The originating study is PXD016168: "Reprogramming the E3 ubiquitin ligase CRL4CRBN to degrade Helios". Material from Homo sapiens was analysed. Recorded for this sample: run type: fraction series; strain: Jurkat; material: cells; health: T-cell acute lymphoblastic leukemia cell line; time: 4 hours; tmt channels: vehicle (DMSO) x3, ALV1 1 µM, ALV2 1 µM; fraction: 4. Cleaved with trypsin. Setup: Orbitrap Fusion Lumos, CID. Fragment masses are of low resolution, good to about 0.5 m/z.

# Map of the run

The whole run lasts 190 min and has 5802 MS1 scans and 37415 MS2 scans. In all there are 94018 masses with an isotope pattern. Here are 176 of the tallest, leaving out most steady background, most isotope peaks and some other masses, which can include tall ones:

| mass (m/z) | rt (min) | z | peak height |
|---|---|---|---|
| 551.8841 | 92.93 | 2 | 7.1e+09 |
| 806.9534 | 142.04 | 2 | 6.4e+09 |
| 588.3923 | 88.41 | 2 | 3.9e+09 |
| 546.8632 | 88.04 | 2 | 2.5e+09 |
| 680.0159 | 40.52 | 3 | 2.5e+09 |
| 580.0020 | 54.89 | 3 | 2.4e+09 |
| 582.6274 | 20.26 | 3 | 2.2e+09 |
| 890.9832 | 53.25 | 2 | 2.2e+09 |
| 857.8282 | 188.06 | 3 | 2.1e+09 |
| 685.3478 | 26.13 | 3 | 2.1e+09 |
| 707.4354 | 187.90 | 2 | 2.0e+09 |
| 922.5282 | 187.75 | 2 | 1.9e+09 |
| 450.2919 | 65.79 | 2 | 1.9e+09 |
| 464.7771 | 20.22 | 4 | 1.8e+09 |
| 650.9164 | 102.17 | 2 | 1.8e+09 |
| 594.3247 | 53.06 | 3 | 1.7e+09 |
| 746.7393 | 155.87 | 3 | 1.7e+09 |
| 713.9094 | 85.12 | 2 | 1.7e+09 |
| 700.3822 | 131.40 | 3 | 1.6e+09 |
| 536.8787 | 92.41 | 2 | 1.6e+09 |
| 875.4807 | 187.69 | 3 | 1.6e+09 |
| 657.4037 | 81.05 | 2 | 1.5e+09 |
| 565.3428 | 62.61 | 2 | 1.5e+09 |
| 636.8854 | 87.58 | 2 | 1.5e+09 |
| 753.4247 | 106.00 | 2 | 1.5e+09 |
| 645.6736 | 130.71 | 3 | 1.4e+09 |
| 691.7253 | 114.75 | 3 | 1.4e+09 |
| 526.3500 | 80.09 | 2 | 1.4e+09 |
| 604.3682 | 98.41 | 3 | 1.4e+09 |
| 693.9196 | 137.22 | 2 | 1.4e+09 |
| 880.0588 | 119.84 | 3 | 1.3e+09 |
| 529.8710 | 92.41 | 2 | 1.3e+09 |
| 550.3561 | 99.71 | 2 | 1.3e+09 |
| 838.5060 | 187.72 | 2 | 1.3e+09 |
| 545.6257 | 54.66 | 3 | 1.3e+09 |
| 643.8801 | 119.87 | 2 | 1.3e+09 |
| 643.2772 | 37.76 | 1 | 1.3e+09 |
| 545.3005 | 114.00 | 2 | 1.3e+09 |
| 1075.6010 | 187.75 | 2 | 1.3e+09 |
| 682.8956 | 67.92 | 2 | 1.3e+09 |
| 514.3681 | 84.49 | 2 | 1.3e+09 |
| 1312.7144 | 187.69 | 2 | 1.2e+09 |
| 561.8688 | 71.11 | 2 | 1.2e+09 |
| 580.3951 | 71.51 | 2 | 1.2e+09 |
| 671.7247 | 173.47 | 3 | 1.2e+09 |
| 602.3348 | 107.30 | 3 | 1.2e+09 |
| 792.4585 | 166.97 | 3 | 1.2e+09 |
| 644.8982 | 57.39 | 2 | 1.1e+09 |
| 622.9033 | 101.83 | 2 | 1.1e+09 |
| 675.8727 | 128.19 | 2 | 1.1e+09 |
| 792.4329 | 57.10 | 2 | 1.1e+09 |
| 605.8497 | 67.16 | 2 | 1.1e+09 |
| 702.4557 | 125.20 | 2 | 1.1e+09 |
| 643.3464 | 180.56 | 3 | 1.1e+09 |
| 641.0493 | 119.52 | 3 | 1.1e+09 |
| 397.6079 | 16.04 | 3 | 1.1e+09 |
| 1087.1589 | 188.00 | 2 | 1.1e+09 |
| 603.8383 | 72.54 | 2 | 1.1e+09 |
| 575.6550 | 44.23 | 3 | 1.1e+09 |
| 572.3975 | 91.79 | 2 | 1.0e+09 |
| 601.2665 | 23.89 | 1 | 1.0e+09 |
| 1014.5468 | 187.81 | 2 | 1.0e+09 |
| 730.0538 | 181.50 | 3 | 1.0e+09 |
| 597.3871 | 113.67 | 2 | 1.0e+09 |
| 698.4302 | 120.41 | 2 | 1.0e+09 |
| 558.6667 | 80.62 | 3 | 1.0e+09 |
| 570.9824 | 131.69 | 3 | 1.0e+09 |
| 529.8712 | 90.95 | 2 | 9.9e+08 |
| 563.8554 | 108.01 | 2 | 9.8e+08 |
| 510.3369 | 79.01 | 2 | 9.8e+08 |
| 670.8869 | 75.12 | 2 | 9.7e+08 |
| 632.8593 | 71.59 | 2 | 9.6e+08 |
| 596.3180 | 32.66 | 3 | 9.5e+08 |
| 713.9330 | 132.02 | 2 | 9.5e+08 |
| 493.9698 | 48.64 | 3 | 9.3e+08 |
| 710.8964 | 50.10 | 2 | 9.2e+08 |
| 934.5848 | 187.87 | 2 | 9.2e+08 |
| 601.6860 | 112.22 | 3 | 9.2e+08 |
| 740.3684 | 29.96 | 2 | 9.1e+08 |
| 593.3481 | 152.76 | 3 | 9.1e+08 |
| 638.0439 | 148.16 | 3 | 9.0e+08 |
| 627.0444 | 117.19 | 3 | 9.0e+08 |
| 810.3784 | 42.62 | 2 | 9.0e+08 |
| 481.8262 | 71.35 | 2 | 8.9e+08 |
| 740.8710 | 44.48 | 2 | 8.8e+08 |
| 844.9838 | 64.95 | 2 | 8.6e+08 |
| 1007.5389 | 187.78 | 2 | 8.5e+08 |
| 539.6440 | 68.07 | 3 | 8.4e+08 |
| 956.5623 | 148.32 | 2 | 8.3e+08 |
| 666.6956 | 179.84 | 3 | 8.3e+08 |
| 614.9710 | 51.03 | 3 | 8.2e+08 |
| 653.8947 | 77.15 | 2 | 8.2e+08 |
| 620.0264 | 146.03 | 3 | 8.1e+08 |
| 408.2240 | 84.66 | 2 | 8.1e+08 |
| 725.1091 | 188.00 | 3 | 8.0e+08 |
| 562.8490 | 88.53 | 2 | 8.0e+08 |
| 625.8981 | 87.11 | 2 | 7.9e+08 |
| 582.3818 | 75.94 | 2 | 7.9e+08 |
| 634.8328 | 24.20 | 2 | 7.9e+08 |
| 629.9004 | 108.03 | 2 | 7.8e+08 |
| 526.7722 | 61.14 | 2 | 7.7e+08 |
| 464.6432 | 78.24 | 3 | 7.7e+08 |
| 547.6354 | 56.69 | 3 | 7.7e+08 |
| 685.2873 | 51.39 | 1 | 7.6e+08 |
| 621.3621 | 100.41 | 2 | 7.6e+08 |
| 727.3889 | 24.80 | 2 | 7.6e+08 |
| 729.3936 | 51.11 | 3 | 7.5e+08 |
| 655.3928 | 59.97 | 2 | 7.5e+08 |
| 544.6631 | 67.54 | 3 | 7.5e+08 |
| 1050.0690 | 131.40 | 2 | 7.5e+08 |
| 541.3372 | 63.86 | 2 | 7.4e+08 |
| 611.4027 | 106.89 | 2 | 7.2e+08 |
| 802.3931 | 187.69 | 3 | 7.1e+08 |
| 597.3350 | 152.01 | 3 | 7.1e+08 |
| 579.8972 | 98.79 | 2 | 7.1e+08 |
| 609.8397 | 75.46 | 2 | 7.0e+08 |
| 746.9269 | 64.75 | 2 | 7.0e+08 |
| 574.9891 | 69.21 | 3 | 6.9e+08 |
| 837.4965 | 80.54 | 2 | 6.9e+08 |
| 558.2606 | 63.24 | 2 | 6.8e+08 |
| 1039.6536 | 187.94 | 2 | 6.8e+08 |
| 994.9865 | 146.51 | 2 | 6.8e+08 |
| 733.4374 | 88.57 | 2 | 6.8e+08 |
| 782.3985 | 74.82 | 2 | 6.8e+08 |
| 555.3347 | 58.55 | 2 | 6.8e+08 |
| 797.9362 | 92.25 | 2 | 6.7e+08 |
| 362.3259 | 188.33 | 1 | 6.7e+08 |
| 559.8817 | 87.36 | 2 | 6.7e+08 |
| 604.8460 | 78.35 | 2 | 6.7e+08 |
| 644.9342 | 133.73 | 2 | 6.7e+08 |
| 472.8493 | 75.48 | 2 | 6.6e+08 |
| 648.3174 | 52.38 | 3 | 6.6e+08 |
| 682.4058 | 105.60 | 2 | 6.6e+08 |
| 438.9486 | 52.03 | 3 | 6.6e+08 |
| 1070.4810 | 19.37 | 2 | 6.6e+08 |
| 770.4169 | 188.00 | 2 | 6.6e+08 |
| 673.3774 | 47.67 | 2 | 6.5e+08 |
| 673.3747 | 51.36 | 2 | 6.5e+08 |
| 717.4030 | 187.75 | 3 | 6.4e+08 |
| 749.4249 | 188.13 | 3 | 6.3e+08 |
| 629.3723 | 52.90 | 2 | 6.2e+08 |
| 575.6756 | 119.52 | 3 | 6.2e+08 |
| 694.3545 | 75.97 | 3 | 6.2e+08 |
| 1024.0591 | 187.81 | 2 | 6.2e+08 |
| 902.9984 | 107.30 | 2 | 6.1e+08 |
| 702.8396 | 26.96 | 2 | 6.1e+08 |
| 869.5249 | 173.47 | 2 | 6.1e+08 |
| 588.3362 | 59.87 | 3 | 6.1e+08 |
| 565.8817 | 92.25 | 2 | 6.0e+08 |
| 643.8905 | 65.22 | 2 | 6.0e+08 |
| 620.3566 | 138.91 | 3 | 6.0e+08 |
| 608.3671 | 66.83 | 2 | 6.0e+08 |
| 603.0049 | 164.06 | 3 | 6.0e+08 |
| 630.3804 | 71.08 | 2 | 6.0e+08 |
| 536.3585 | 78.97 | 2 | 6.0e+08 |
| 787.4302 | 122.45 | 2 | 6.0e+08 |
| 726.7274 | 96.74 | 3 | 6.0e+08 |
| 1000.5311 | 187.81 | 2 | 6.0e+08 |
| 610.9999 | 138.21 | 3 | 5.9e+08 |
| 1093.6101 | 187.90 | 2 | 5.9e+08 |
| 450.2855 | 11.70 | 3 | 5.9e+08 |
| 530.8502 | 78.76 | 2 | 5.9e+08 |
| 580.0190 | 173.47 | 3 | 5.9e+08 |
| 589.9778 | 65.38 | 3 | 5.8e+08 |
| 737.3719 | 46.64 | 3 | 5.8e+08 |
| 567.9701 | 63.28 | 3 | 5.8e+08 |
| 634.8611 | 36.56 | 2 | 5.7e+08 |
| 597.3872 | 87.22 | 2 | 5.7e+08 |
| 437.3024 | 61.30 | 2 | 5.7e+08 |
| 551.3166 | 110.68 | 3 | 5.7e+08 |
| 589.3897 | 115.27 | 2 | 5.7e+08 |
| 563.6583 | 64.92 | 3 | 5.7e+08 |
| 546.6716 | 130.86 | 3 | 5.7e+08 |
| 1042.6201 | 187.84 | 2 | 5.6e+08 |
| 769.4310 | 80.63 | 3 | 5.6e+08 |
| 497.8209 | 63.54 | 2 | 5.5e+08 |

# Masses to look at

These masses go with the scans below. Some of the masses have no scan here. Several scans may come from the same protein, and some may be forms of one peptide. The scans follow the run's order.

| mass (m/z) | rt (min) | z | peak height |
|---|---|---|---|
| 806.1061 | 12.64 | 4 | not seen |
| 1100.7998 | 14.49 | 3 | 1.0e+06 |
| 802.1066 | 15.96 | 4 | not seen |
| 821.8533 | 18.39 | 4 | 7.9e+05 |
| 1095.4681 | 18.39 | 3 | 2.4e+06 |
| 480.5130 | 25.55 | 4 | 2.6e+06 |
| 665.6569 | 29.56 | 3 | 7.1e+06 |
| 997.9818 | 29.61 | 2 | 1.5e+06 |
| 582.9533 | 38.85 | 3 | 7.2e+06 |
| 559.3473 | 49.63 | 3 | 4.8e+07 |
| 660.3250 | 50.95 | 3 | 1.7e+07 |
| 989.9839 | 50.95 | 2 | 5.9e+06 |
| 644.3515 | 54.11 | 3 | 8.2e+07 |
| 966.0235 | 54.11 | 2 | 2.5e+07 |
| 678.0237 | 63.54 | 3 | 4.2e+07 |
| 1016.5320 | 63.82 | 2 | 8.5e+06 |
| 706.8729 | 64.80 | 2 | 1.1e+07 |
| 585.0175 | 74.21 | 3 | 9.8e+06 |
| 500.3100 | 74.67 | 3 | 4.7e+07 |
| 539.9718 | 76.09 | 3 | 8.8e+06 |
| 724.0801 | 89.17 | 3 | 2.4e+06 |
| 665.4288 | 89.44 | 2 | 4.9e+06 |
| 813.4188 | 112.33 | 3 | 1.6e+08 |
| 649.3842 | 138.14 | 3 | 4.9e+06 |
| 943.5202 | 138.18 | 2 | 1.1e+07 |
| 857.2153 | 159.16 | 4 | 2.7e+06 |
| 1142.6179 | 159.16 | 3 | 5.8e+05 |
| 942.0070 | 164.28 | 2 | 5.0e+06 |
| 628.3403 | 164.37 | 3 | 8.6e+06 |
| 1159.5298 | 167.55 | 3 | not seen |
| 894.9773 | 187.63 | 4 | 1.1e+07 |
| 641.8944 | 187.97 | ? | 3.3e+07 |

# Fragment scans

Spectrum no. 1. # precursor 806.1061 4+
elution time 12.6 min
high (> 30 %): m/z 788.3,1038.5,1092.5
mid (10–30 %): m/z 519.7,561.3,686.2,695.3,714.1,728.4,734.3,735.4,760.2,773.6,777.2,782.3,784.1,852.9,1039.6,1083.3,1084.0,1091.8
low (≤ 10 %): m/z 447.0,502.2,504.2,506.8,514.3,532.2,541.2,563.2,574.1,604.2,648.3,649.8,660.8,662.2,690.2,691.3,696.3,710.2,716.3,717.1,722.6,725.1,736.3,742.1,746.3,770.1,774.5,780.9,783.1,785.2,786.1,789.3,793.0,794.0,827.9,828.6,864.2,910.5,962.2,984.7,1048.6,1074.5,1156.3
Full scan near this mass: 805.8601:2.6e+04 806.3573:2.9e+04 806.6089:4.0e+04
Leading candidate: [+229.1629]-QSSYSQQPYNN[+0.9840]QGQQQNM[+15.9949]ESSGSQGGR (outside chance, 25%) or [+229.1629]-QSSYSQQPYN[+0.9840]NQGQQQNM[+15.9949]ESSGSQGGR (outside chance, 25%) or [+229.1629]-QSSYSQQPYNNQGQ[+0.9840]QQNM[+15.9949]ESSGSQGGR (outside chance, 15%) or [+229.1629]-QSSYSQQPYNNQGQQQN[+0.9840]M[+15.9949]ESSGSQGGR (outside chance, 10%)
Too few site-determining ions to place the modification firmly.
Protein: TATA-binding protein-associated factor 2N (TAF15, Q92804), if the peptide is right
Peak identities for the leading candidate: 504.2 -> y5; 514.3 -> b3-18; 532.2 -> b3; 561.3 -> y6; 563.2 -> y11^2; 648.3 -> y7; 691.3 -> y13^2; 695.3 -> b4; 696.3 -> b4 M+1; 782.3 -> b5; 784.1 -> y15^2; 910.5 -> b6; 1038.5 -> b7; 1039.6 -> b7 M+1; 1092.5 -> y20^2

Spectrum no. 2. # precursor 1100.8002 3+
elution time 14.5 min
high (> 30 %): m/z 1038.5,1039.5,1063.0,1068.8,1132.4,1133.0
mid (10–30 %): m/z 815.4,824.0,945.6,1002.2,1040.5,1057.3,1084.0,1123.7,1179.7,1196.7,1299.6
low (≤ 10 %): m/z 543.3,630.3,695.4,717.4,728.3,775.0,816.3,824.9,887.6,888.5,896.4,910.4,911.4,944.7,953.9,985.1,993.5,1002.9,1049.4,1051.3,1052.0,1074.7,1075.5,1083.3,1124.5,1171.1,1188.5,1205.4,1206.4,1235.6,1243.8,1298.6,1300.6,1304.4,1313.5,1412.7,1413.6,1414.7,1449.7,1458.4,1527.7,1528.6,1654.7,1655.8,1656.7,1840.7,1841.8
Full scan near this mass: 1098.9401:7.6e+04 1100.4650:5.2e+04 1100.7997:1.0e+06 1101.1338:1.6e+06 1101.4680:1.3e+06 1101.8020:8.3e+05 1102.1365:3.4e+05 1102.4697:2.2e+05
Leading candidate: [+229.1629]-QSSYSQQPYNNQGQQQNM[+15.9949]ESSGS[+79.9663]QGGR (favoured, 65%) or [+229.1629]-QSSYSQQPYNNQGQQQNM[+15.9949]ESS[+79.9663]GSQGGR (outside chance, 25%)
Too few site-determining ions to place the modification firmly.
Protein: TATA-binding protein-associated factor 2N (TAF15, Q92804)
Peak identities for the leading candidate: 543.3 -> y6-98; 630.3 -> y7-98; 695.4 -> b4; 717.4 -> y8-98; 728.3 -> y7; 775.0 -> y15-98^2; 815.4 -> y8; 816.3 -> y8 M+1; 824.0 -> y15^2; 896.4 -> y17-98^2; 910.4 -> b6; 944.7 -> y17^2; 1002.2 -> y18^2; 1038.5 -> b7; 1074.7 -> y19-18^2; 1083.3 -> y19^2 or y20-98^2; 1132.4 -> y20^2; 1188.5 -> y11-17; 1205.4 -> y11; 1206.4 -> y11 M+1; 1235.6 -> y12-98; 1243.8 -> b19^2; 1298.6 -> b9; 1412.7 -> b10; 1654.7 -> b12

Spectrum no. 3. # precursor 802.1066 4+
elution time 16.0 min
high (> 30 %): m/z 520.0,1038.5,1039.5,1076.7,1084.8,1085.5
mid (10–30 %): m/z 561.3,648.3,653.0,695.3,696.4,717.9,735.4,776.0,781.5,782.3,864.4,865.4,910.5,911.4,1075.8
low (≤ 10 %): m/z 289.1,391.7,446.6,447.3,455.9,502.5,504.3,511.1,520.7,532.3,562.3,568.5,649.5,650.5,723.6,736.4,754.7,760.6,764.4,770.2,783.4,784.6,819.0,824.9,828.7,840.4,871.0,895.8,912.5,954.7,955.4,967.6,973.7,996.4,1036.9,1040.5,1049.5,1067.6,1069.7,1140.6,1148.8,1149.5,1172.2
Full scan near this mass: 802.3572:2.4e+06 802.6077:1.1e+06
Leading candidate: [+229.1629]-QSSYSQQPYNN[+0.9840]QGQQQNMESSGSQGGR (outside chance, 35%) or [+229.1629]-QSSYSQQPYN[+0.9840]NQGQQQNMESSGSQGGR (outside chance, 30%) or [+229.1629]-QSSYSQQPYNNQGQQQN[+0.9840]MESSGSQGGR (outside chance, 5%) or [+229.1629]-QSSYSQQ[+0.9840]PYNNQGQQQNMESSGSQGGR (outside chance, 5%)
Too few site-determining ions to place the modification firmly.
Protein: TATA-binding protein-associated factor 2N (TAF15, Q92804), if the peptide is right
Peak identities for the leading candidate: 289.1 -> y3; 455.9 -> b6^2; 520.0 -> b7^2; 532.3 -> b3; 561.3 -> y6; 562.3 -> y6 M+1; 648.3 -> y7; 695.3 -> b4; 696.4 -> b4 M+1; 735.4 -> y8; 736.4 -> y8 M+1; 776.0 -> y15^2; 782.3 -> b5; 783.4 -> b5 M+1; 864.4 -> y9; 910.5 -> b6; 911.4 -> b6 M+1; 954.7 -> y18^2; 1038.5 -> b7; 1039.5 -> b7 M+1; 1084.8 -> y20^2

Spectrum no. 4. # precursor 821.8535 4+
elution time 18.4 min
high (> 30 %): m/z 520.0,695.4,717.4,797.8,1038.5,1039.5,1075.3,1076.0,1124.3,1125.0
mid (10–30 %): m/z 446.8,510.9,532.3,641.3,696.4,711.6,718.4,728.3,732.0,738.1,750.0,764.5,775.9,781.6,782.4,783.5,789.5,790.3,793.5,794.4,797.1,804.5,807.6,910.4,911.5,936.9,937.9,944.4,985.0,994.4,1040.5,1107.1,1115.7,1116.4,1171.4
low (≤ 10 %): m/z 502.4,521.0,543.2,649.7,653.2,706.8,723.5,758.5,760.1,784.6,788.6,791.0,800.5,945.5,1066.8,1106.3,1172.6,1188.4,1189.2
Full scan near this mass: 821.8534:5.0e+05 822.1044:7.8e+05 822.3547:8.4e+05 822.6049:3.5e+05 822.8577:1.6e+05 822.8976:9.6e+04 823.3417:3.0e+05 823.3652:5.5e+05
Leading candidate: [+229.1629]-QSSYSQQPYNNQGQQQNMESSGS[+79.9663]QGGR (probable, 85%) or [+229.1629]-QSSYSQQPYNNQGQQQNMESS[+79.9663]GSQGGR (outside chance, 5%)
Too few site-determining ions to place the modification firmly.
Protein: TATA-binding protein-associated factor 2N (TAF15, Q92804)
Peak identities for the leading candidate: 520.0 -> b7^2; 532.3 -> b3; 543.2 -> y6-98; 641.3 -> y6; 695.4 -> b4; 696.4 -> b4 M+1; 706.8 -> b10^2; 717.4 -> y8-98; 718.4 -> y8-98 M+1; 723.5 -> y13^2; 728.3 -> y7; 797.8 -> p-98^4; 910.4 -> b6; 936.9 -> y17^2; 944.4 -> y9; 945.5 -> y9 M+1; 1038.5 -> b7; 1039.5 -> b7 M+1; 1075.3 -> y10; 1124.3 -> y20^2; 1171.4 -> y11-18 or b18^2

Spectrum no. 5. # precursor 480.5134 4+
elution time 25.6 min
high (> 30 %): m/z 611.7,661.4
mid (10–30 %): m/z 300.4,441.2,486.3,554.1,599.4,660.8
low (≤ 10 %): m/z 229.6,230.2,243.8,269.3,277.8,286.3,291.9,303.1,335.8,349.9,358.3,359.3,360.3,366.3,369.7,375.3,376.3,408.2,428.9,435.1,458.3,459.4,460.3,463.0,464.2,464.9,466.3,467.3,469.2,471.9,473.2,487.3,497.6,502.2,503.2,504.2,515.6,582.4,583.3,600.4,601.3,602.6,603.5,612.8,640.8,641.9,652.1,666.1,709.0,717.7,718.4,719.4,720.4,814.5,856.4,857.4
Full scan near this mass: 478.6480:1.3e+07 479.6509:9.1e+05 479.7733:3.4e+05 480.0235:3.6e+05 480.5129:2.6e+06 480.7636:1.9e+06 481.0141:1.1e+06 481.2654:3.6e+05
Leading candidate: [+229.1629]-QQLVDLHHSESLQR (secure, 99%)
Protein: Centrosomal protein of 152 kDa (CEP152, O94986)
Peak identities: 300.4 -> b3^2; 358.3 -> b1; 359.3 -> b1 M+1; 428.9 -> y7^2; 441.2 -> y11^3; 458.3 -> a2; 469.2 -> b2-17; 486.3 -> b2; 487.3 -> b2 M+1; 497.6 -> y8^2; 503.2 -> y4; 504.2 -> y4 M+1; 554.1 -> y9^2; 599.4 -> b3; 600.4 -> b3 M+1; 611.7 -> y10^2; 660.8 -> y11^2

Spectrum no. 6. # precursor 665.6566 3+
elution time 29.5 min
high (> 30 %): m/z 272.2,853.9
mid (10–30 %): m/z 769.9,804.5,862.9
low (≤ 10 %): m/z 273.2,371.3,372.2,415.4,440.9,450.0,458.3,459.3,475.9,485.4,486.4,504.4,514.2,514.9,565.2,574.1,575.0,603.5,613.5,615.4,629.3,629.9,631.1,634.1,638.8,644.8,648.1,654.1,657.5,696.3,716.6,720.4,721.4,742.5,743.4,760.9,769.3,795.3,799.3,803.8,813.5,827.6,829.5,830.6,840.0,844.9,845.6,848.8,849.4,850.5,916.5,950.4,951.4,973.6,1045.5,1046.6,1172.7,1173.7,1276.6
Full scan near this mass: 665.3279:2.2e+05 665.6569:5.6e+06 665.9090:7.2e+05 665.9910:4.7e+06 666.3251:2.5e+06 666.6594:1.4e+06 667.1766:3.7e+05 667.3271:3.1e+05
Leading candidate: [+229.1629]-LAAQESSETEDM[+15.9949]SVPR (probable, 90%)
Protein: WASH complex subunit 2A (WASHC2A, Q641Q2)
Peak identities: 272.2 -> y2; 371.3 -> y3; 458.3 -> y4; 485.4 -> b3; 613.5 -> b4; 629.3 -> b10-18^2; 720.4 -> y6; 742.5 -> b5; 743.4 -> b5 M+1; 769.3 -> b12^2; 829.5 -> b6; 849.4 -> y7; 916.5 -> b7; 950.4 -> y8; 1045.5 -> b8

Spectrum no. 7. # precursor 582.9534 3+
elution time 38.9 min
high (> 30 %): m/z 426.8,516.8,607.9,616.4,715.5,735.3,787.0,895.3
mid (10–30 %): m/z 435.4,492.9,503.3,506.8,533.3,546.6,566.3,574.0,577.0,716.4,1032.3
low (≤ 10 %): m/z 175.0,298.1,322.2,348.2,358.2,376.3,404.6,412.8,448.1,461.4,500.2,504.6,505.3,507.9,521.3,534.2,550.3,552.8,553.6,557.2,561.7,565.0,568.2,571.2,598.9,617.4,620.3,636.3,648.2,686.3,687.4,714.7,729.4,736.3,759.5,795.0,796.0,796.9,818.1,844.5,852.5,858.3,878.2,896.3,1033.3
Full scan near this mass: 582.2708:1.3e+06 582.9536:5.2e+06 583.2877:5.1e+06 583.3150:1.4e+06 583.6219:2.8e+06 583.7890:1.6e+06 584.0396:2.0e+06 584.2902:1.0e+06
Leading candidate: [+229.1629]-SSVLVHC[+57.0215]SDGWDR (secure, 98%)
Protein: Myotubularin (MTM1, Q13496)
Peak identities: 175.0 -> y1; 376.3 -> a2; 426.8 -> b6^2; 448.1 -> y7^2; 503.3 -> b3; 506.8 -> b7^2; 516.8 -> y8^2; 533.3 -> y4; 534.2 -> y4 M+1; 550.3 -> b8^2; 566.3 -> y9^2; 577.0 -> p-18^3; 607.9 -> b9^2; 616.4 -> b4; 617.4 -> b4 M+1; 636.3 -> b10^2; 648.2 -> y5; 715.5 -> b5; 716.4 -> b5 M+1; 729.4 -> b11^2; 735.3 -> y6; 736.3 -> y6 M+1; 787.0 -> b12^2; 852.5 -> b6; 895.3 -> y7; 896.3 -> y7 M+1; 1032.3 -> y8; 1033.3 -> y8 M+1

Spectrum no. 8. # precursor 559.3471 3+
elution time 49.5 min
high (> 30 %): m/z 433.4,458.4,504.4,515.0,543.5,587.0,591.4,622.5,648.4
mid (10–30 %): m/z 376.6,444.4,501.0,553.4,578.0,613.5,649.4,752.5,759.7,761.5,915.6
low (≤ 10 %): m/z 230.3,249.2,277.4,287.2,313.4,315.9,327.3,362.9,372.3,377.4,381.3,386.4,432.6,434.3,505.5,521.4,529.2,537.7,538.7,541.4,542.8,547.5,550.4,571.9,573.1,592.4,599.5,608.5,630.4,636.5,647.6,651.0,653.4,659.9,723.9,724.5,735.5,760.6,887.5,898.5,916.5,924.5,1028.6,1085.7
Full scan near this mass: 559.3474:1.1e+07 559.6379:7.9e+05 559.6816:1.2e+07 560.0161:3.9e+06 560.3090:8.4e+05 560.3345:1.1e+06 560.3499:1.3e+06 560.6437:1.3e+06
Leading candidate: [+229.1629]-RPAVVYIGSAGK[+229.1629] (secure, 99%)
Protein: Probable ATP-dependent RNA helicase DDX23 (DDX23, Q9BUQ8)
Peak identities: 327.3 -> b4^2; 376.6 -> b5^2; 381.3 -> y6^2; 386.4 -> b1; 433.4 -> y2; 434.3 -> y2 M+1; 458.4 -> b6^2; 504.4 -> y3; 505.5 -> y3 M+1; 515.0 -> b7^2; 543.5 -> b8^2; 578.0 -> b9-18^2; 587.0 -> b9^2; 591.4 -> y4; 592.4 -> y4 M+1; 613.5 -> b10-18^2; 622.5 -> b10^2; 630.4 -> y5-18; 636.5 -> b4-17; 648.4 -> y5; 649.4 -> y5 M+1; 651.0 -> b11^2; 653.4 -> b4; 724.5 -> a5; 735.5 -> b5-17; 752.5 -> b5; 761.5 -> y6; 898.5 -> b6-17; 915.6 -> b6; 916.5 -> b6 M+1; 924.5 -> y7; 1028.6 -> b7; 1085.7 -> b8

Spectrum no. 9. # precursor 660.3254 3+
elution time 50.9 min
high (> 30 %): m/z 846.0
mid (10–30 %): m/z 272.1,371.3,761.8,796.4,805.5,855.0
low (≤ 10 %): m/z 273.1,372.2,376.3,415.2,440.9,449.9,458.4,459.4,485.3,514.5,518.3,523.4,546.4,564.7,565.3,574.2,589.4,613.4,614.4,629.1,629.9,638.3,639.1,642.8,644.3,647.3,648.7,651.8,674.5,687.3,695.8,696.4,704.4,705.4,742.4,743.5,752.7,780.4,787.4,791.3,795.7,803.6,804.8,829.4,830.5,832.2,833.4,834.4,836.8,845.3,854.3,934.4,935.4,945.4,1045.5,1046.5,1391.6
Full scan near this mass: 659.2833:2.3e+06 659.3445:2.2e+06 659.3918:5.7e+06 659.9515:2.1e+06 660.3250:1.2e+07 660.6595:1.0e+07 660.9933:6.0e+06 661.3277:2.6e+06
Relative to scan 6, this peptide measures about 15.99 Da lighter. Recurring here: that scan's b5, b6, y2, y3 and y4. Shifted by that mass: that scan's y6 to 704.4, y7 to 833.4, y8 to 934.4.
Leading candidate: [+229.1629]-LAAQESSETEDMSVPR (probable, 90%)
Protein: WASH complex subunit 2A (WASHC2A, Q641Q2)
Peak identities: 272.1 -> y2; 371.3 -> y3; 458.4 -> y4; 514.5 -> b8-18^2; 704.4 -> y6; 742.4 -> b5; 743.5 -> b5 M+1; 761.8 -> b12^2; 804.8 -> b13^2; 829.4 -> b6; 830.5 -> b6 M+1; 833.4 -> y7; 845.3 -> b14-18^2; 934.4 -> y8; 1046.5 -> y9-17

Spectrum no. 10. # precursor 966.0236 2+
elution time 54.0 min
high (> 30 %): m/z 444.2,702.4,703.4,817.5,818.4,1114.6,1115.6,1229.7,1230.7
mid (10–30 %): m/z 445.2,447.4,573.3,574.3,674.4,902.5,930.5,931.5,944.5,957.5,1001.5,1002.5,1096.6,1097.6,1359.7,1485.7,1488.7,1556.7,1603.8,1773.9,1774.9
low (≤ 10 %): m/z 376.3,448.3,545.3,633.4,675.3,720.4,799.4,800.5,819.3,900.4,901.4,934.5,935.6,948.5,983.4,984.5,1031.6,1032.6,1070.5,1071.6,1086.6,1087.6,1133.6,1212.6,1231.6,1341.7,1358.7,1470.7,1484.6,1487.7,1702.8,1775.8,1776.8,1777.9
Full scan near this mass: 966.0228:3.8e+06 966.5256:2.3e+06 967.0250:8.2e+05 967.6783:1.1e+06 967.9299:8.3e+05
Leading candidate: [+229.1629]-VDEEPTTLPSGEAK[+229.1629] (secure, 99%)
Protein: WASH complex subunit 2A (WASHC2A, Q641Q2) (or a close relative)
Peak identities: 376.3 -> y1; 444.2 -> b2; 445.2 -> b2 M+1; 447.4 -> y2; 545.3 -> a3; 573.3 -> b3; 574.3 -> b3 M+1; 633.4 -> y4; 674.4 -> a4; 702.4 -> b4; 720.4 -> y5; 817.5 -> y6; 900.4 -> b6; 930.5 -> y7; 983.4 -> b7-18; 1001.5 -> b7; 1031.6 -> y8; 1086.6 -> a8; 1096.6 -> b8-18; 1114.6 -> b8; 1115.6 -> y9-17; 1212.6 -> y10-17; 1229.7 -> y10; 1341.7 -> y11-17; 1358.7 -> y11; 1470.7 -> y12-17; 1484.6 -> b12; 1487.7 -> y12

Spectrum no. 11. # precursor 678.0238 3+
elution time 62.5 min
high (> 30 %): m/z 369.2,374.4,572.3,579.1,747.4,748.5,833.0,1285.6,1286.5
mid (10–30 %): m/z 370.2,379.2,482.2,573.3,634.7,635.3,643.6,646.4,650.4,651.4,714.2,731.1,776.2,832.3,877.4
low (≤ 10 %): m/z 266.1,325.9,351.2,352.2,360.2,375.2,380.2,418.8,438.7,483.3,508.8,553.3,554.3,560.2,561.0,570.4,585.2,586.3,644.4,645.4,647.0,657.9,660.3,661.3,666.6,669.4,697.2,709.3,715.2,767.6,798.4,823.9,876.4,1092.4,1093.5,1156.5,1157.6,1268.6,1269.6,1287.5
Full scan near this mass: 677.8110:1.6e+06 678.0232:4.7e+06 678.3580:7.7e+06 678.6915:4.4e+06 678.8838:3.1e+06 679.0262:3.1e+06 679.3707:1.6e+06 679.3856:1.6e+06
Leading candidate: [+229.1629]-QTLPEDNEEPPALPPR (secure, 99%)
Protein: Hematopoietic lineage cell-specific protein (HCLS1, P14317)
Peak identities: 351.2 -> y3-18; 369.2 -> y3; 370.2 -> y3 M+1; 374.4 -> y7^2; 438.7 -> y8^2; 482.2 -> y4; 483.3 -> y4 M+1; 553.3 -> y5; 572.3 -> b3; 573.3 -> b3 M+1; 579.1 -> b8^2; 643.6 -> b9^2; 650.4 -> y6; 669.4 -> b4; 731.1 -> y13^2; 747.4 -> y7; 776.2 -> b12^2; 798.4 -> b5; 823.9 -> b13-18^2 or b13-17^2; 832.3 -> b13^2; 876.4 -> y8; 1156.5 -> b8; 1268.6 -> b9-17; 1269.6 -> b9-17 M+1; 1285.6 -> b9

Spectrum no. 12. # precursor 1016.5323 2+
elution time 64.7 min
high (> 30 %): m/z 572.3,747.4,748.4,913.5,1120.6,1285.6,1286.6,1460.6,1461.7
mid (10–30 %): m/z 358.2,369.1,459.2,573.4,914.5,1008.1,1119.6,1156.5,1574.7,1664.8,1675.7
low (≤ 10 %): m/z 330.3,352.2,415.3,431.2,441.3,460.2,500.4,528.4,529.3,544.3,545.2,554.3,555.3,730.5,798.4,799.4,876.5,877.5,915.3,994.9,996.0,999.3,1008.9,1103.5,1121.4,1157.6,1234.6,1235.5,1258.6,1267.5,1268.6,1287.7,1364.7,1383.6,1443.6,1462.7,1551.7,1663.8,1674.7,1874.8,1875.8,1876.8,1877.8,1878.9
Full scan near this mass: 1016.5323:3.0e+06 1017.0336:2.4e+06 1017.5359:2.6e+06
Same neutral mass as scan 11, at another charge, but 2 min later. Shared peaks include scan 11's b3, b5, b8, b9, y3, y7 and y8.
Leading candidate: [+229.1629]-QTLPEDNEEPPALPPR (secure, 99%)
Protein: Hematopoietic lineage cell-specific protein (HCLS1, P14317)
Peak identities: 330.3 -> a1; 352.2 -> y3-17; 358.2 -> b1; 369.1 -> y3; 431.2 -> a2; 441.3 -> b2-18; 459.2 -> b2; 460.2 -> b2 M+1; 544.3 -> a3; 554.3 -> b3-18; 572.3 -> b3; 573.4 -> b3 M+1; 747.4 -> y7; 798.4 -> b5; 876.5 -> y8; 913.5 -> b6; 914.5 -> b6 M+1; 1119.6 -> y10; 1156.5 -> b8; 1157.6 -> b8 M+1; 1234.6 -> y11; 1267.5 -> b9-18; 1268.6 -> b9-17; 1285.6 -> b9; 1364.7 -> b10-18; 1443.6 -> y13-17; 1460.6 -> y13; 1461.7 -> b11-18; 1663.8 -> b13; 1674.7 -> y15

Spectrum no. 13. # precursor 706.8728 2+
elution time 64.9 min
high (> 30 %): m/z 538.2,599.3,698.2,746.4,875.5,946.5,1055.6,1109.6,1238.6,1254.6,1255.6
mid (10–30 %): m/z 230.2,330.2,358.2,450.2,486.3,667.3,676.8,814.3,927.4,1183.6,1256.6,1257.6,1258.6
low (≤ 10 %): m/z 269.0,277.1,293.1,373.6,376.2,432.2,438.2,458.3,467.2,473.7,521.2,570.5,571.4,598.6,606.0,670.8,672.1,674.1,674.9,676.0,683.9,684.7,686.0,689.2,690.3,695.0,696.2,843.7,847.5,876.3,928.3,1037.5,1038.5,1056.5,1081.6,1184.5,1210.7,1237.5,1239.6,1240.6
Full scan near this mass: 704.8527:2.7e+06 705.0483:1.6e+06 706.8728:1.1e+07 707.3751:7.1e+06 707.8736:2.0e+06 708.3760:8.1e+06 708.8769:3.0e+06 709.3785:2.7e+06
Leading candidate: [+229.1629]-QQLFEAYER (secure, 99%)
Protein: Centrosomal protein of 152 kDa (CEP152, O94986)
Peak identities: 330.2 -> a1; 358.2 -> b1; 450.2 -> y3-17; 458.3 -> a2; 467.2 -> y3; 486.3 -> b2; 521.2 -> y4-17; 538.2 -> y4; 571.4 -> a3; 599.3 -> b3; 667.3 -> y5; 698.2 -> p-18^2; 746.4 -> b4; 814.3 -> y6; 847.5 -> a5; 875.5 -> b5; 876.3 -> b5 M+1; 927.4 -> y7; 928.3 -> y7 M+1; 946.5 -> b6; 1037.5 -> y8-18; 1038.5 -> y8-17; 1055.6 -> y8; 1056.5 -> y8 M+1; 1081.6 -> a7; 1109.6 -> b7; 1210.7 -> a8; 1238.6 -> b8; 1239.6 -> b8 M+1

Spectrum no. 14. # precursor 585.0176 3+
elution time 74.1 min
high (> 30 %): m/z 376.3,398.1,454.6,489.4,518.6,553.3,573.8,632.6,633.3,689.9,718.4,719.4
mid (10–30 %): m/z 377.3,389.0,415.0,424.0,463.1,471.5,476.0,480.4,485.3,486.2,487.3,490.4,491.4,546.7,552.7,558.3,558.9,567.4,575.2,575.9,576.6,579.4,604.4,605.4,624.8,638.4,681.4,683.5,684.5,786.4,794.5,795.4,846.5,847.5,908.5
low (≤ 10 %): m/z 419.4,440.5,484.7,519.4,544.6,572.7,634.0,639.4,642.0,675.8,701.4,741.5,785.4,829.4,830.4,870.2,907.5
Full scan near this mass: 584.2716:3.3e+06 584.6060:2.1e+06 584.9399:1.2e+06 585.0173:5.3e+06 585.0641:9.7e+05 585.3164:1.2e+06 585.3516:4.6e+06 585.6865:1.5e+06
Leading candidate: [+229.1629]-HLVSQLQNDLK[+229.1629] (secure, 99%)
Protein: Centrosomal protein of 152 kDa (CEP152, O94986)
Peak identities: 376.3 -> y1; 377.3 -> y1 M+1; 398.1 -> b5^2; 424.0 -> y5^2; 454.6 -> b6^2; 480.4 -> y6^2 or b2; 489.4 -> y2; 518.6 -> b7^2; 544.6 -> y7^2; 579.4 -> b3; 604.4 -> y3; 633.3 -> b9^2; 689.9 -> b10^2; 701.4 -> y4-17; 718.4 -> y4; 794.5 -> b5; 846.5 -> y5; 907.5 -> b6

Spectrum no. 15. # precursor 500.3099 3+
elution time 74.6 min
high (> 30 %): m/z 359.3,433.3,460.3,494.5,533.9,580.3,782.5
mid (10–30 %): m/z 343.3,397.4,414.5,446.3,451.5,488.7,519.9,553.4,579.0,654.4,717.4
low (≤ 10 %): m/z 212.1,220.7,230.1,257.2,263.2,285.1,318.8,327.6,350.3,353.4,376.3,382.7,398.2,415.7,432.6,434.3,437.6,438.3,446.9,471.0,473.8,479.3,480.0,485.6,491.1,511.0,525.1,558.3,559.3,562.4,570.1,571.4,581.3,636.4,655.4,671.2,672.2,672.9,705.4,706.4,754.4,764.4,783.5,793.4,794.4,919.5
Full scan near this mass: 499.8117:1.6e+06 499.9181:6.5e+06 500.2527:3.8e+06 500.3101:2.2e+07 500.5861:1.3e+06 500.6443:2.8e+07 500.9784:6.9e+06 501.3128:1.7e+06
Leading candidate: [+229.1629]-LPITQHFGK[+229.1629] (secure, 99%)
Protein: DENN domain-containing protein 1C (DENND1C, Q8IV53)
Peak identities: 343.3 -> b1; 359.3 -> y4^2; 376.3 -> y1; 433.3 -> y2; 434.3 -> y2 M+1; 451.5 -> b6-18^2; 460.3 -> b6^2; 473.8 -> y6^2; 494.5 -> p-18^3; 533.9 -> b7^2; 553.4 -> b3; 579.0 -> y8^2; 580.3 -> y3; 581.3 -> y3 M+1; 636.4 -> b4-18; 654.4 -> b4; 655.4 -> b4 M+1; 717.4 -> y4; 764.4 -> b5-18; 782.5 -> b5; 783.5 -> b5 M+1; 919.5 -> b6

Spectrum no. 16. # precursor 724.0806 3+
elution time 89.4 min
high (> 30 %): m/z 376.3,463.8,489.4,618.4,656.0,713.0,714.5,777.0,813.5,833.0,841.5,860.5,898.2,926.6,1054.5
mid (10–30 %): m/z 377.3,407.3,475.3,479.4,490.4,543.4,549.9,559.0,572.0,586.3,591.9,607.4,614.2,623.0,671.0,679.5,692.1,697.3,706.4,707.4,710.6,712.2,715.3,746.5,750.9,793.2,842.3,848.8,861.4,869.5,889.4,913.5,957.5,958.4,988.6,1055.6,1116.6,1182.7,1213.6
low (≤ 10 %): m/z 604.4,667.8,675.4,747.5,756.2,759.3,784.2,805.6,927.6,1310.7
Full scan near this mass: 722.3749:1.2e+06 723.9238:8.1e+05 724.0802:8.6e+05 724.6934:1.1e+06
Leading candidate: [+229.1629]-NEIQVLQQQNQELK[+229.1629] (secure, 99%)
Protein: Centrosomal protein of 152 kDa (CEP152, O94986)
Peak identities: 376.3 -> y1; 377.3 -> y1 M+1; 463.8 -> b6^2; 489.4 -> y2; 490.4 -> y2 M+1; 559.0 -> y7^2; 586.3 -> b3; 591.9 -> b8^2; 618.4 -> y3; 623.0 -> y8^2; 656.0 -> b9^2; 679.5 -> y9^2; 697.3 -> b4-17; 713.0 -> b10^2; 714.5 -> b4; 746.5 -> y4; 747.5 -> y4 M+1; 777.0 -> b11^2; 793.2 -> y11^2; 813.5 -> b5; 841.5 -> b12^2; 860.5 -> y5; 861.4 -> y5 M+1; 898.2 -> b13^2; 926.6 -> b6; 927.6 -> b6 M+1; 988.6 -> y6; 1054.5 -> b7; 1055.6 -> b7 M+1; 1116.6 -> y7; 1182.7 -> b8; 1310.7 -> b9

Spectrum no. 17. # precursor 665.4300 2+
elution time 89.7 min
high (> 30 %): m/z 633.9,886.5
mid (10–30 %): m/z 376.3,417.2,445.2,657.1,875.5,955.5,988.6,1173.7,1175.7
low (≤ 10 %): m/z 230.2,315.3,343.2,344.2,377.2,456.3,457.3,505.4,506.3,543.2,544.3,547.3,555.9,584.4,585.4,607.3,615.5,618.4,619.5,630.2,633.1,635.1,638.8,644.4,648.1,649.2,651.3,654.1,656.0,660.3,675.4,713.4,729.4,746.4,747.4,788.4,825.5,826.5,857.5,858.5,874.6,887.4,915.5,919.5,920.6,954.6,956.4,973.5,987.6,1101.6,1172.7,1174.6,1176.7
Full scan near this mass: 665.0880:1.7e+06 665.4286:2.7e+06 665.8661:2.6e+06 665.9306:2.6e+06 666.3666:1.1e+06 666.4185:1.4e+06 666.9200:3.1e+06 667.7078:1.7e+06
Leading candidate: [+229.1629]-LIQQLEK[+229.1629] (favoured, 65%) or [+229.1629]-IIQQLEK[+229.1629] (outside chance, 15%) or [+229.1629]-ILQLQEK[+229.1629] (outside chance, 15%)
Protein: Centrosomal protein of 152 kDa (CEP152, O94986) (or a close relative), if the peptide is right
Peak identities for the leading candidate: 315.3 -> a1; 343.2 -> b1; 376.3 -> y1; 377.2 -> y1 M+1; 456.3 -> b2; 505.4 -> y2; 506.3 -> y2 M+1; 584.4 -> b3; 618.4 -> y3; 729.4 -> y4-17; 746.4 -> y4; 825.5 -> b5; 857.5 -> y5-17; 874.6 -> y5; 954.6 -> b6; 987.6 -> y6

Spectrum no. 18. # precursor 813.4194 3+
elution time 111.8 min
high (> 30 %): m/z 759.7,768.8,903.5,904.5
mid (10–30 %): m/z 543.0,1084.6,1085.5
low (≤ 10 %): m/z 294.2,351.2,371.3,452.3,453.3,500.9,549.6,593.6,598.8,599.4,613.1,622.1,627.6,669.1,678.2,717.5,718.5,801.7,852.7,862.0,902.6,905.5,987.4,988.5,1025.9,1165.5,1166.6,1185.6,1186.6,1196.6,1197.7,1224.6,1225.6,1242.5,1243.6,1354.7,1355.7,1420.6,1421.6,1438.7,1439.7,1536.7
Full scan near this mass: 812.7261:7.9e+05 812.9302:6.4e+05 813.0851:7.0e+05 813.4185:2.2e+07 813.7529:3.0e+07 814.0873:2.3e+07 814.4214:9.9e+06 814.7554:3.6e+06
Leading candidate: [+229.1629]-ISSEAWPPVGTPPSSESEPVR (probable, 90%)
Protein: Hematopoietic lineage cell-specific protein (HCLS1, P14317)
Peak identities: 294.2 -> y5^2; 371.3 -> y3; 452.3 -> b6^2; 500.9 -> b7^2; 543.0 -> y10^2; 598.8 -> b9^2; 622.1 -> y12^2; 678.2 -> b11^2; 759.7 -> y15-18^2 or y15-17^2; 768.8 -> y15^2; 903.5 -> b6; 904.5 -> b6 M+1; 987.4 -> y9; 988.5 -> y9 M+1; 1084.6 -> y10; 1085.5 -> y10 M+1; 1185.6 -> y11; 1186.6 -> y11 M+1; 1196.6 -> b9; 1242.5 -> y12; 1354.7 -> b11; 1421.6 -> y14-17

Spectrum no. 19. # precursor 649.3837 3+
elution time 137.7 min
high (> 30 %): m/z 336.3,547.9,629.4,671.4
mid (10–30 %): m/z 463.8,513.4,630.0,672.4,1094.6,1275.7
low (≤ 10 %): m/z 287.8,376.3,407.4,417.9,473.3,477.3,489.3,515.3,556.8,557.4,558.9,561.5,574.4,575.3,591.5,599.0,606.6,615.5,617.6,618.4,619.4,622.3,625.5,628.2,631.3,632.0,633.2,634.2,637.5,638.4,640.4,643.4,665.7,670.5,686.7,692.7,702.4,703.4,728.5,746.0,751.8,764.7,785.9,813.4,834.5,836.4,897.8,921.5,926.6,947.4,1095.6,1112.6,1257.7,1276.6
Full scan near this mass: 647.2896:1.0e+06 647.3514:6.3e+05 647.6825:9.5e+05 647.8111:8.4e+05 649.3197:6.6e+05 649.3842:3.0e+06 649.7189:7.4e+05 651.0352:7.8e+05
Leading candidate: [+229.1629]-DQLNIIVSYPPTK[+229.1629] (secure, 99%)
Protein: Phosphatidylinositol 3-kinase catalytic subunit type 3 (PIK3C3, Q8NEB9)
Peak identities: 287.8 -> y3^2; 336.3 -> y4^2; 376.3 -> y1; 417.9 -> y5^2; 463.8 -> b6^2; 473.3 -> b2; 477.3 -> y2; 513.4 -> b7^2; 547.9 -> b8-18^2; 556.8 -> b8^2; 574.4 -> y3; 575.3 -> y3 M+1; 629.4 -> b9-18^2; 638.4 -> b9^2; 671.4 -> y4; 672.4 -> y4 M+1; 785.9 -> b12^2; 813.4 -> b5; 834.5 -> y5; 921.5 -> y6; 926.6 -> b6; 1094.6 -> b8-18; 1112.6 -> b8; 1257.7 -> b9-18; 1275.7 -> b9; 1276.6 -> b9 M+1

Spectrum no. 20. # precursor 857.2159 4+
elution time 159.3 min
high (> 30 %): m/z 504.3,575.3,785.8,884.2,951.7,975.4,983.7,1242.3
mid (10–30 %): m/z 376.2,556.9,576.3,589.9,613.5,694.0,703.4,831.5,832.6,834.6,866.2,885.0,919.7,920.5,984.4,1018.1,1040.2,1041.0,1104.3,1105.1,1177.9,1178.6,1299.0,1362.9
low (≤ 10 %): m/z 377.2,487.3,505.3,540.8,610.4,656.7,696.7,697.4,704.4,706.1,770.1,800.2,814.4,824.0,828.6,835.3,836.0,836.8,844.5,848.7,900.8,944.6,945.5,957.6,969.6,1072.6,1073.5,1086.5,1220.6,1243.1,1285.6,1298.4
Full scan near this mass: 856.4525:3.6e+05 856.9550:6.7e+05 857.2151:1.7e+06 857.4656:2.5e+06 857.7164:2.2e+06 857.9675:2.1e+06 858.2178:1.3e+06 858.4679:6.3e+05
Leading candidate: [+229.1629]-QC[+57.0215]AHLLQSGSVQEVAQLQFQLQQAQK[+229.1629] (secure, 99%)
Protein: Centrosomal protein of 152 kDa (CEP152, O94986)
Peak identities: 376.2 -> y1; 377.2 -> y1 M+1; 487.3 -> y2-17; 504.3 -> y2; 505.3 -> y2 M+1; 540.8 -> b7^2; 575.3 -> y3; 576.3 -> y3 M+1; 610.4 -> y8^2; 703.4 -> y4; 704.4 -> y4 M+1; 706.1 -> b11^2; 770.1 -> b12^2; 814.4 -> y5-17; 831.5 -> y5; 832.6 -> y5 M+1; 834.6 -> b13^2; 884.2 -> b14^2; 919.7 -> b15^2; 944.6 -> y6; 983.7 -> b16^2; 1040.2 -> b17^2; 1072.6 -> y7; 1073.5 -> y7 M+1; 1104.3 -> b18^2; 1177.9 -> b19^2; 1298.4 -> b21^2

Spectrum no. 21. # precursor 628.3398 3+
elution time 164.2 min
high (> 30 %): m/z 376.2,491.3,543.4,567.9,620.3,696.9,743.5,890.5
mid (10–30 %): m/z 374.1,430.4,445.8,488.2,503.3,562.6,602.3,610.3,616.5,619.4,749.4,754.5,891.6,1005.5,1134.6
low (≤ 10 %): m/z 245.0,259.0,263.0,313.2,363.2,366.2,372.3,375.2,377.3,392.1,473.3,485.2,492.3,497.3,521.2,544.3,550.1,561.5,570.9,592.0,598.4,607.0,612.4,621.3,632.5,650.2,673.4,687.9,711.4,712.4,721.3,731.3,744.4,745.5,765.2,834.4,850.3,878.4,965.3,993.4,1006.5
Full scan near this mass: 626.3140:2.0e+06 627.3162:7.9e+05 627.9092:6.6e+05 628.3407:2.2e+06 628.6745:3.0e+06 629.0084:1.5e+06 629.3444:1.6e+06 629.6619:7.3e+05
Leading candidate: [+229.1629]-TVLSLFDEEEDK[+229.1629] (secure, 99%)
Protein: WASH complex subunit 2A (WASHC2A, Q641Q2) (or a close relative)
Peak identities: 376.2 -> y1; 377.3 -> y1 M+1; 430.4 -> b2; 445.8 -> b6^2; 473.3 -> y2-18; 488.2 -> y6-18^2; 491.3 -> y2; 492.3 -> y2 M+1; 497.3 -> y6^2; 503.3 -> b7^2; 543.4 -> b3; 544.3 -> b3 M+1; 567.9 -> b8^2; 570.9 -> y7^2; 602.3 -> y3-18 or a4; 612.4 -> b4-18; 620.3 -> y3; 621.3 -> y3 M+1; 632.5 -> b9^2; 687.9 -> b10-18^2; 696.9 -> b10^2; 731.3 -> y4-18; 743.5 -> b5; 744.4 -> b5 M+1; 749.4 -> y4; 754.5 -> b11^2; 878.4 -> y5; 890.5 -> b6; 891.6 -> b6 M+1; 993.4 -> y6; 1005.5 -> b7; 1006.5 -> b7 M+1; 1134.6 -> b8

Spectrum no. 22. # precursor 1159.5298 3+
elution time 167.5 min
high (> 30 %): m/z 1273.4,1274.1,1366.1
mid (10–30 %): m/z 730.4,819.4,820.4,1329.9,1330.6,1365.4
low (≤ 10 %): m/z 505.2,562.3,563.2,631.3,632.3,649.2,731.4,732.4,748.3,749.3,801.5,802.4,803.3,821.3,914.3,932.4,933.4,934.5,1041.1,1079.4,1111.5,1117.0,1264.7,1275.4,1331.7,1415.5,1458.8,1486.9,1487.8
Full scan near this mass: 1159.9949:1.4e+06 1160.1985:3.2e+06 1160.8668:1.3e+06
Leading candidate: [+42.0106]-SLDFGSVALPVQNEDEEYDEEDYEREK[+229.1629] (probable, 90%)
Protein: Centrosomal protein of 152 kDa (CEP152, O94986)
Peak identities: 562.3 -> b5; 631.3 -> b6-18; 730.4 -> b7-18; 748.3 -> b7; 749.3 -> b7 M+1; 819.4 -> b8; 820.4 -> b8 M+1; 932.4 -> b9; 1273.4 -> y18^2; 1329.9 -> y19^2; 1365.4 -> y20^2

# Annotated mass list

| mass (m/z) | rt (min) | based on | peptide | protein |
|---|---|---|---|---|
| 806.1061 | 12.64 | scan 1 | [+229.1629]-QSSYSQQPYNN[+0.9840]QGQQQNM[+15.9949]ESSGSQGGR (only a guess) | TAF15, if the peptide is right |
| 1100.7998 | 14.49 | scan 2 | [+229.1629]-QSSYSQQPYNNQGQQQNM[+15.9949]ESSGS[+79.9663]QGGR (site uncertain) | TAF15 |
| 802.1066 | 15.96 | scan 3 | [+229.1629]-QSSYSQQPYNN[+0.9840]QGQQQNMESSGSQGGR (only a guess) | TAF15, if the peptide is right |
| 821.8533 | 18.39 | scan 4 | [+229.1629]-QSSYSQQPYNNQGQQQNMESSGS[+79.9663]QGGR (site uncertain) | TAF15 |
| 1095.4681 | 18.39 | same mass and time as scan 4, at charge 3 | [+229.1629]-QSSYSQQPYNNQGQQQNMESSGS[+79.9663]QGGR (site uncertain) | TAF15 |
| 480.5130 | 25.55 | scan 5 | [+229.1629]-QQLVDLHHSESLQR | CEP152 |
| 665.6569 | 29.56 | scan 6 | [+229.1629]-LAAQESSETEDM[+15.9949]SVPR | WASHC2A |
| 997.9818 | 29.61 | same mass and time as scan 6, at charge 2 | [+229.1629]-LAAQESSETEDM[+15.9949]SVPR | WASHC2A |
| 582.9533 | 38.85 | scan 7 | [+229.1629]-SSVLVHC[+57.0215]SDGWDR | MTM1 |
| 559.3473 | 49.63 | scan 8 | [+229.1629]-RPAVVYIGSAGK[+229.1629] | DDX23 |
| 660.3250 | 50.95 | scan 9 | [+229.1629]-LAAQESSETEDMSVPR | WASHC2A |
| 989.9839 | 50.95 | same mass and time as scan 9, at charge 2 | [+229.1629]-LAAQESSETEDMSVPR | WASHC2A |
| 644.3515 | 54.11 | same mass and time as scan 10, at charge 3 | [+229.1629]-VDEEPTTLPSGEAK[+229.1629] | WASHC2A (or a close relative) |
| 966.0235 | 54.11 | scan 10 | [+229.1629]-VDEEPTTLPSGEAK[+229.1629] | WASHC2A (or a close relative) |
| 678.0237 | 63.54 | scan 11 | [+229.1629]-QTLPEDNEEPPALPPR | HCLS1 |
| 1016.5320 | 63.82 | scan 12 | [+229.1629]-QTLPEDNEEPPALPPR | HCLS1 |
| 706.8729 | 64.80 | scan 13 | [+229.1629]-QQLFEAYER | CEP152 |
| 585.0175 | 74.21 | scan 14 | [+229.1629]-HLVSQLQNDLK[+229.1629] | CEP152 |
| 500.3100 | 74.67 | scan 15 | [+229.1629]-LPITQHFGK[+229.1629] | DENND1C |
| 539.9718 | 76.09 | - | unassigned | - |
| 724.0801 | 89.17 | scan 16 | [+229.1629]-NEIQVLQQQNQELK[+229.1629] | CEP152 |
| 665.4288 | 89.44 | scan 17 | [+229.1629]-LIQQLEK[+229.1629] (uncertain) | CEP152 (or a close relative), if the peptide is right |
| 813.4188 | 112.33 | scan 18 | [+229.1629]-ISSEAWPPVGTPPSSESEPVR | HCLS1 |
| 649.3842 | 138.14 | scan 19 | [+229.1629]-DQLNIIVSYPPTK[+229.1629] | PIK3C3 |
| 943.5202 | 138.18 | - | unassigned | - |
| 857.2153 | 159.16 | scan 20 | [+229.1629]-QC[+57.0215]AHLLQSGSVQEVAQLQFQLQQAQK[+229.1629] | CEP152 |
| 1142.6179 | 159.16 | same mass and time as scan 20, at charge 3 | [+229.1629]-QC[+57.0215]AHLLQSGSVQEVAQLQFQLQQAQK[+229.1629] | CEP152 |
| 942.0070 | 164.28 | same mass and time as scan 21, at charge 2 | [+229.1629]-TVLSLFDEEEDK[+229.1629] | WASHC2A (or a close relative) |
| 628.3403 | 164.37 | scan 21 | [+229.1629]-TVLSLFDEEEDK[+229.1629] | WASHC2A (or a close relative) |
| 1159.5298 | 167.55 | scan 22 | [+42.0106]-SLDFGSVALPVQNEDEEYDEEDYEREK[+229.1629] | CEP152 |
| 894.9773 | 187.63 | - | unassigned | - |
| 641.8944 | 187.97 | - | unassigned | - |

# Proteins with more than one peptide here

- Scans 5, 13, 14, 16, 20 and 22: 6 peptides of Centrosomal protein of 152 kDa (CEP152, O94986). These scans cover residues 2-28, 341-354, 433-458, 562-572, 626-639 and 702-710 of its 1710 residues. Scan 17 may belong here too.
- Scans 6, 9, 10 and 21: 3 peptides of WASH complex subunit 2A (WASHC2A, Q641Q2). These scans cover residues 305-318, 799-810 and 1048-1063 of its 1341 residues. 2 of the peptides could also come from a close relative.
- Scans 11, 12 and 18: 2 peptides of Hematopoietic lineage cell-specific protein (HCLS1, P14317). These scans cover residues 298-318 and 332-347 of its 486 residues.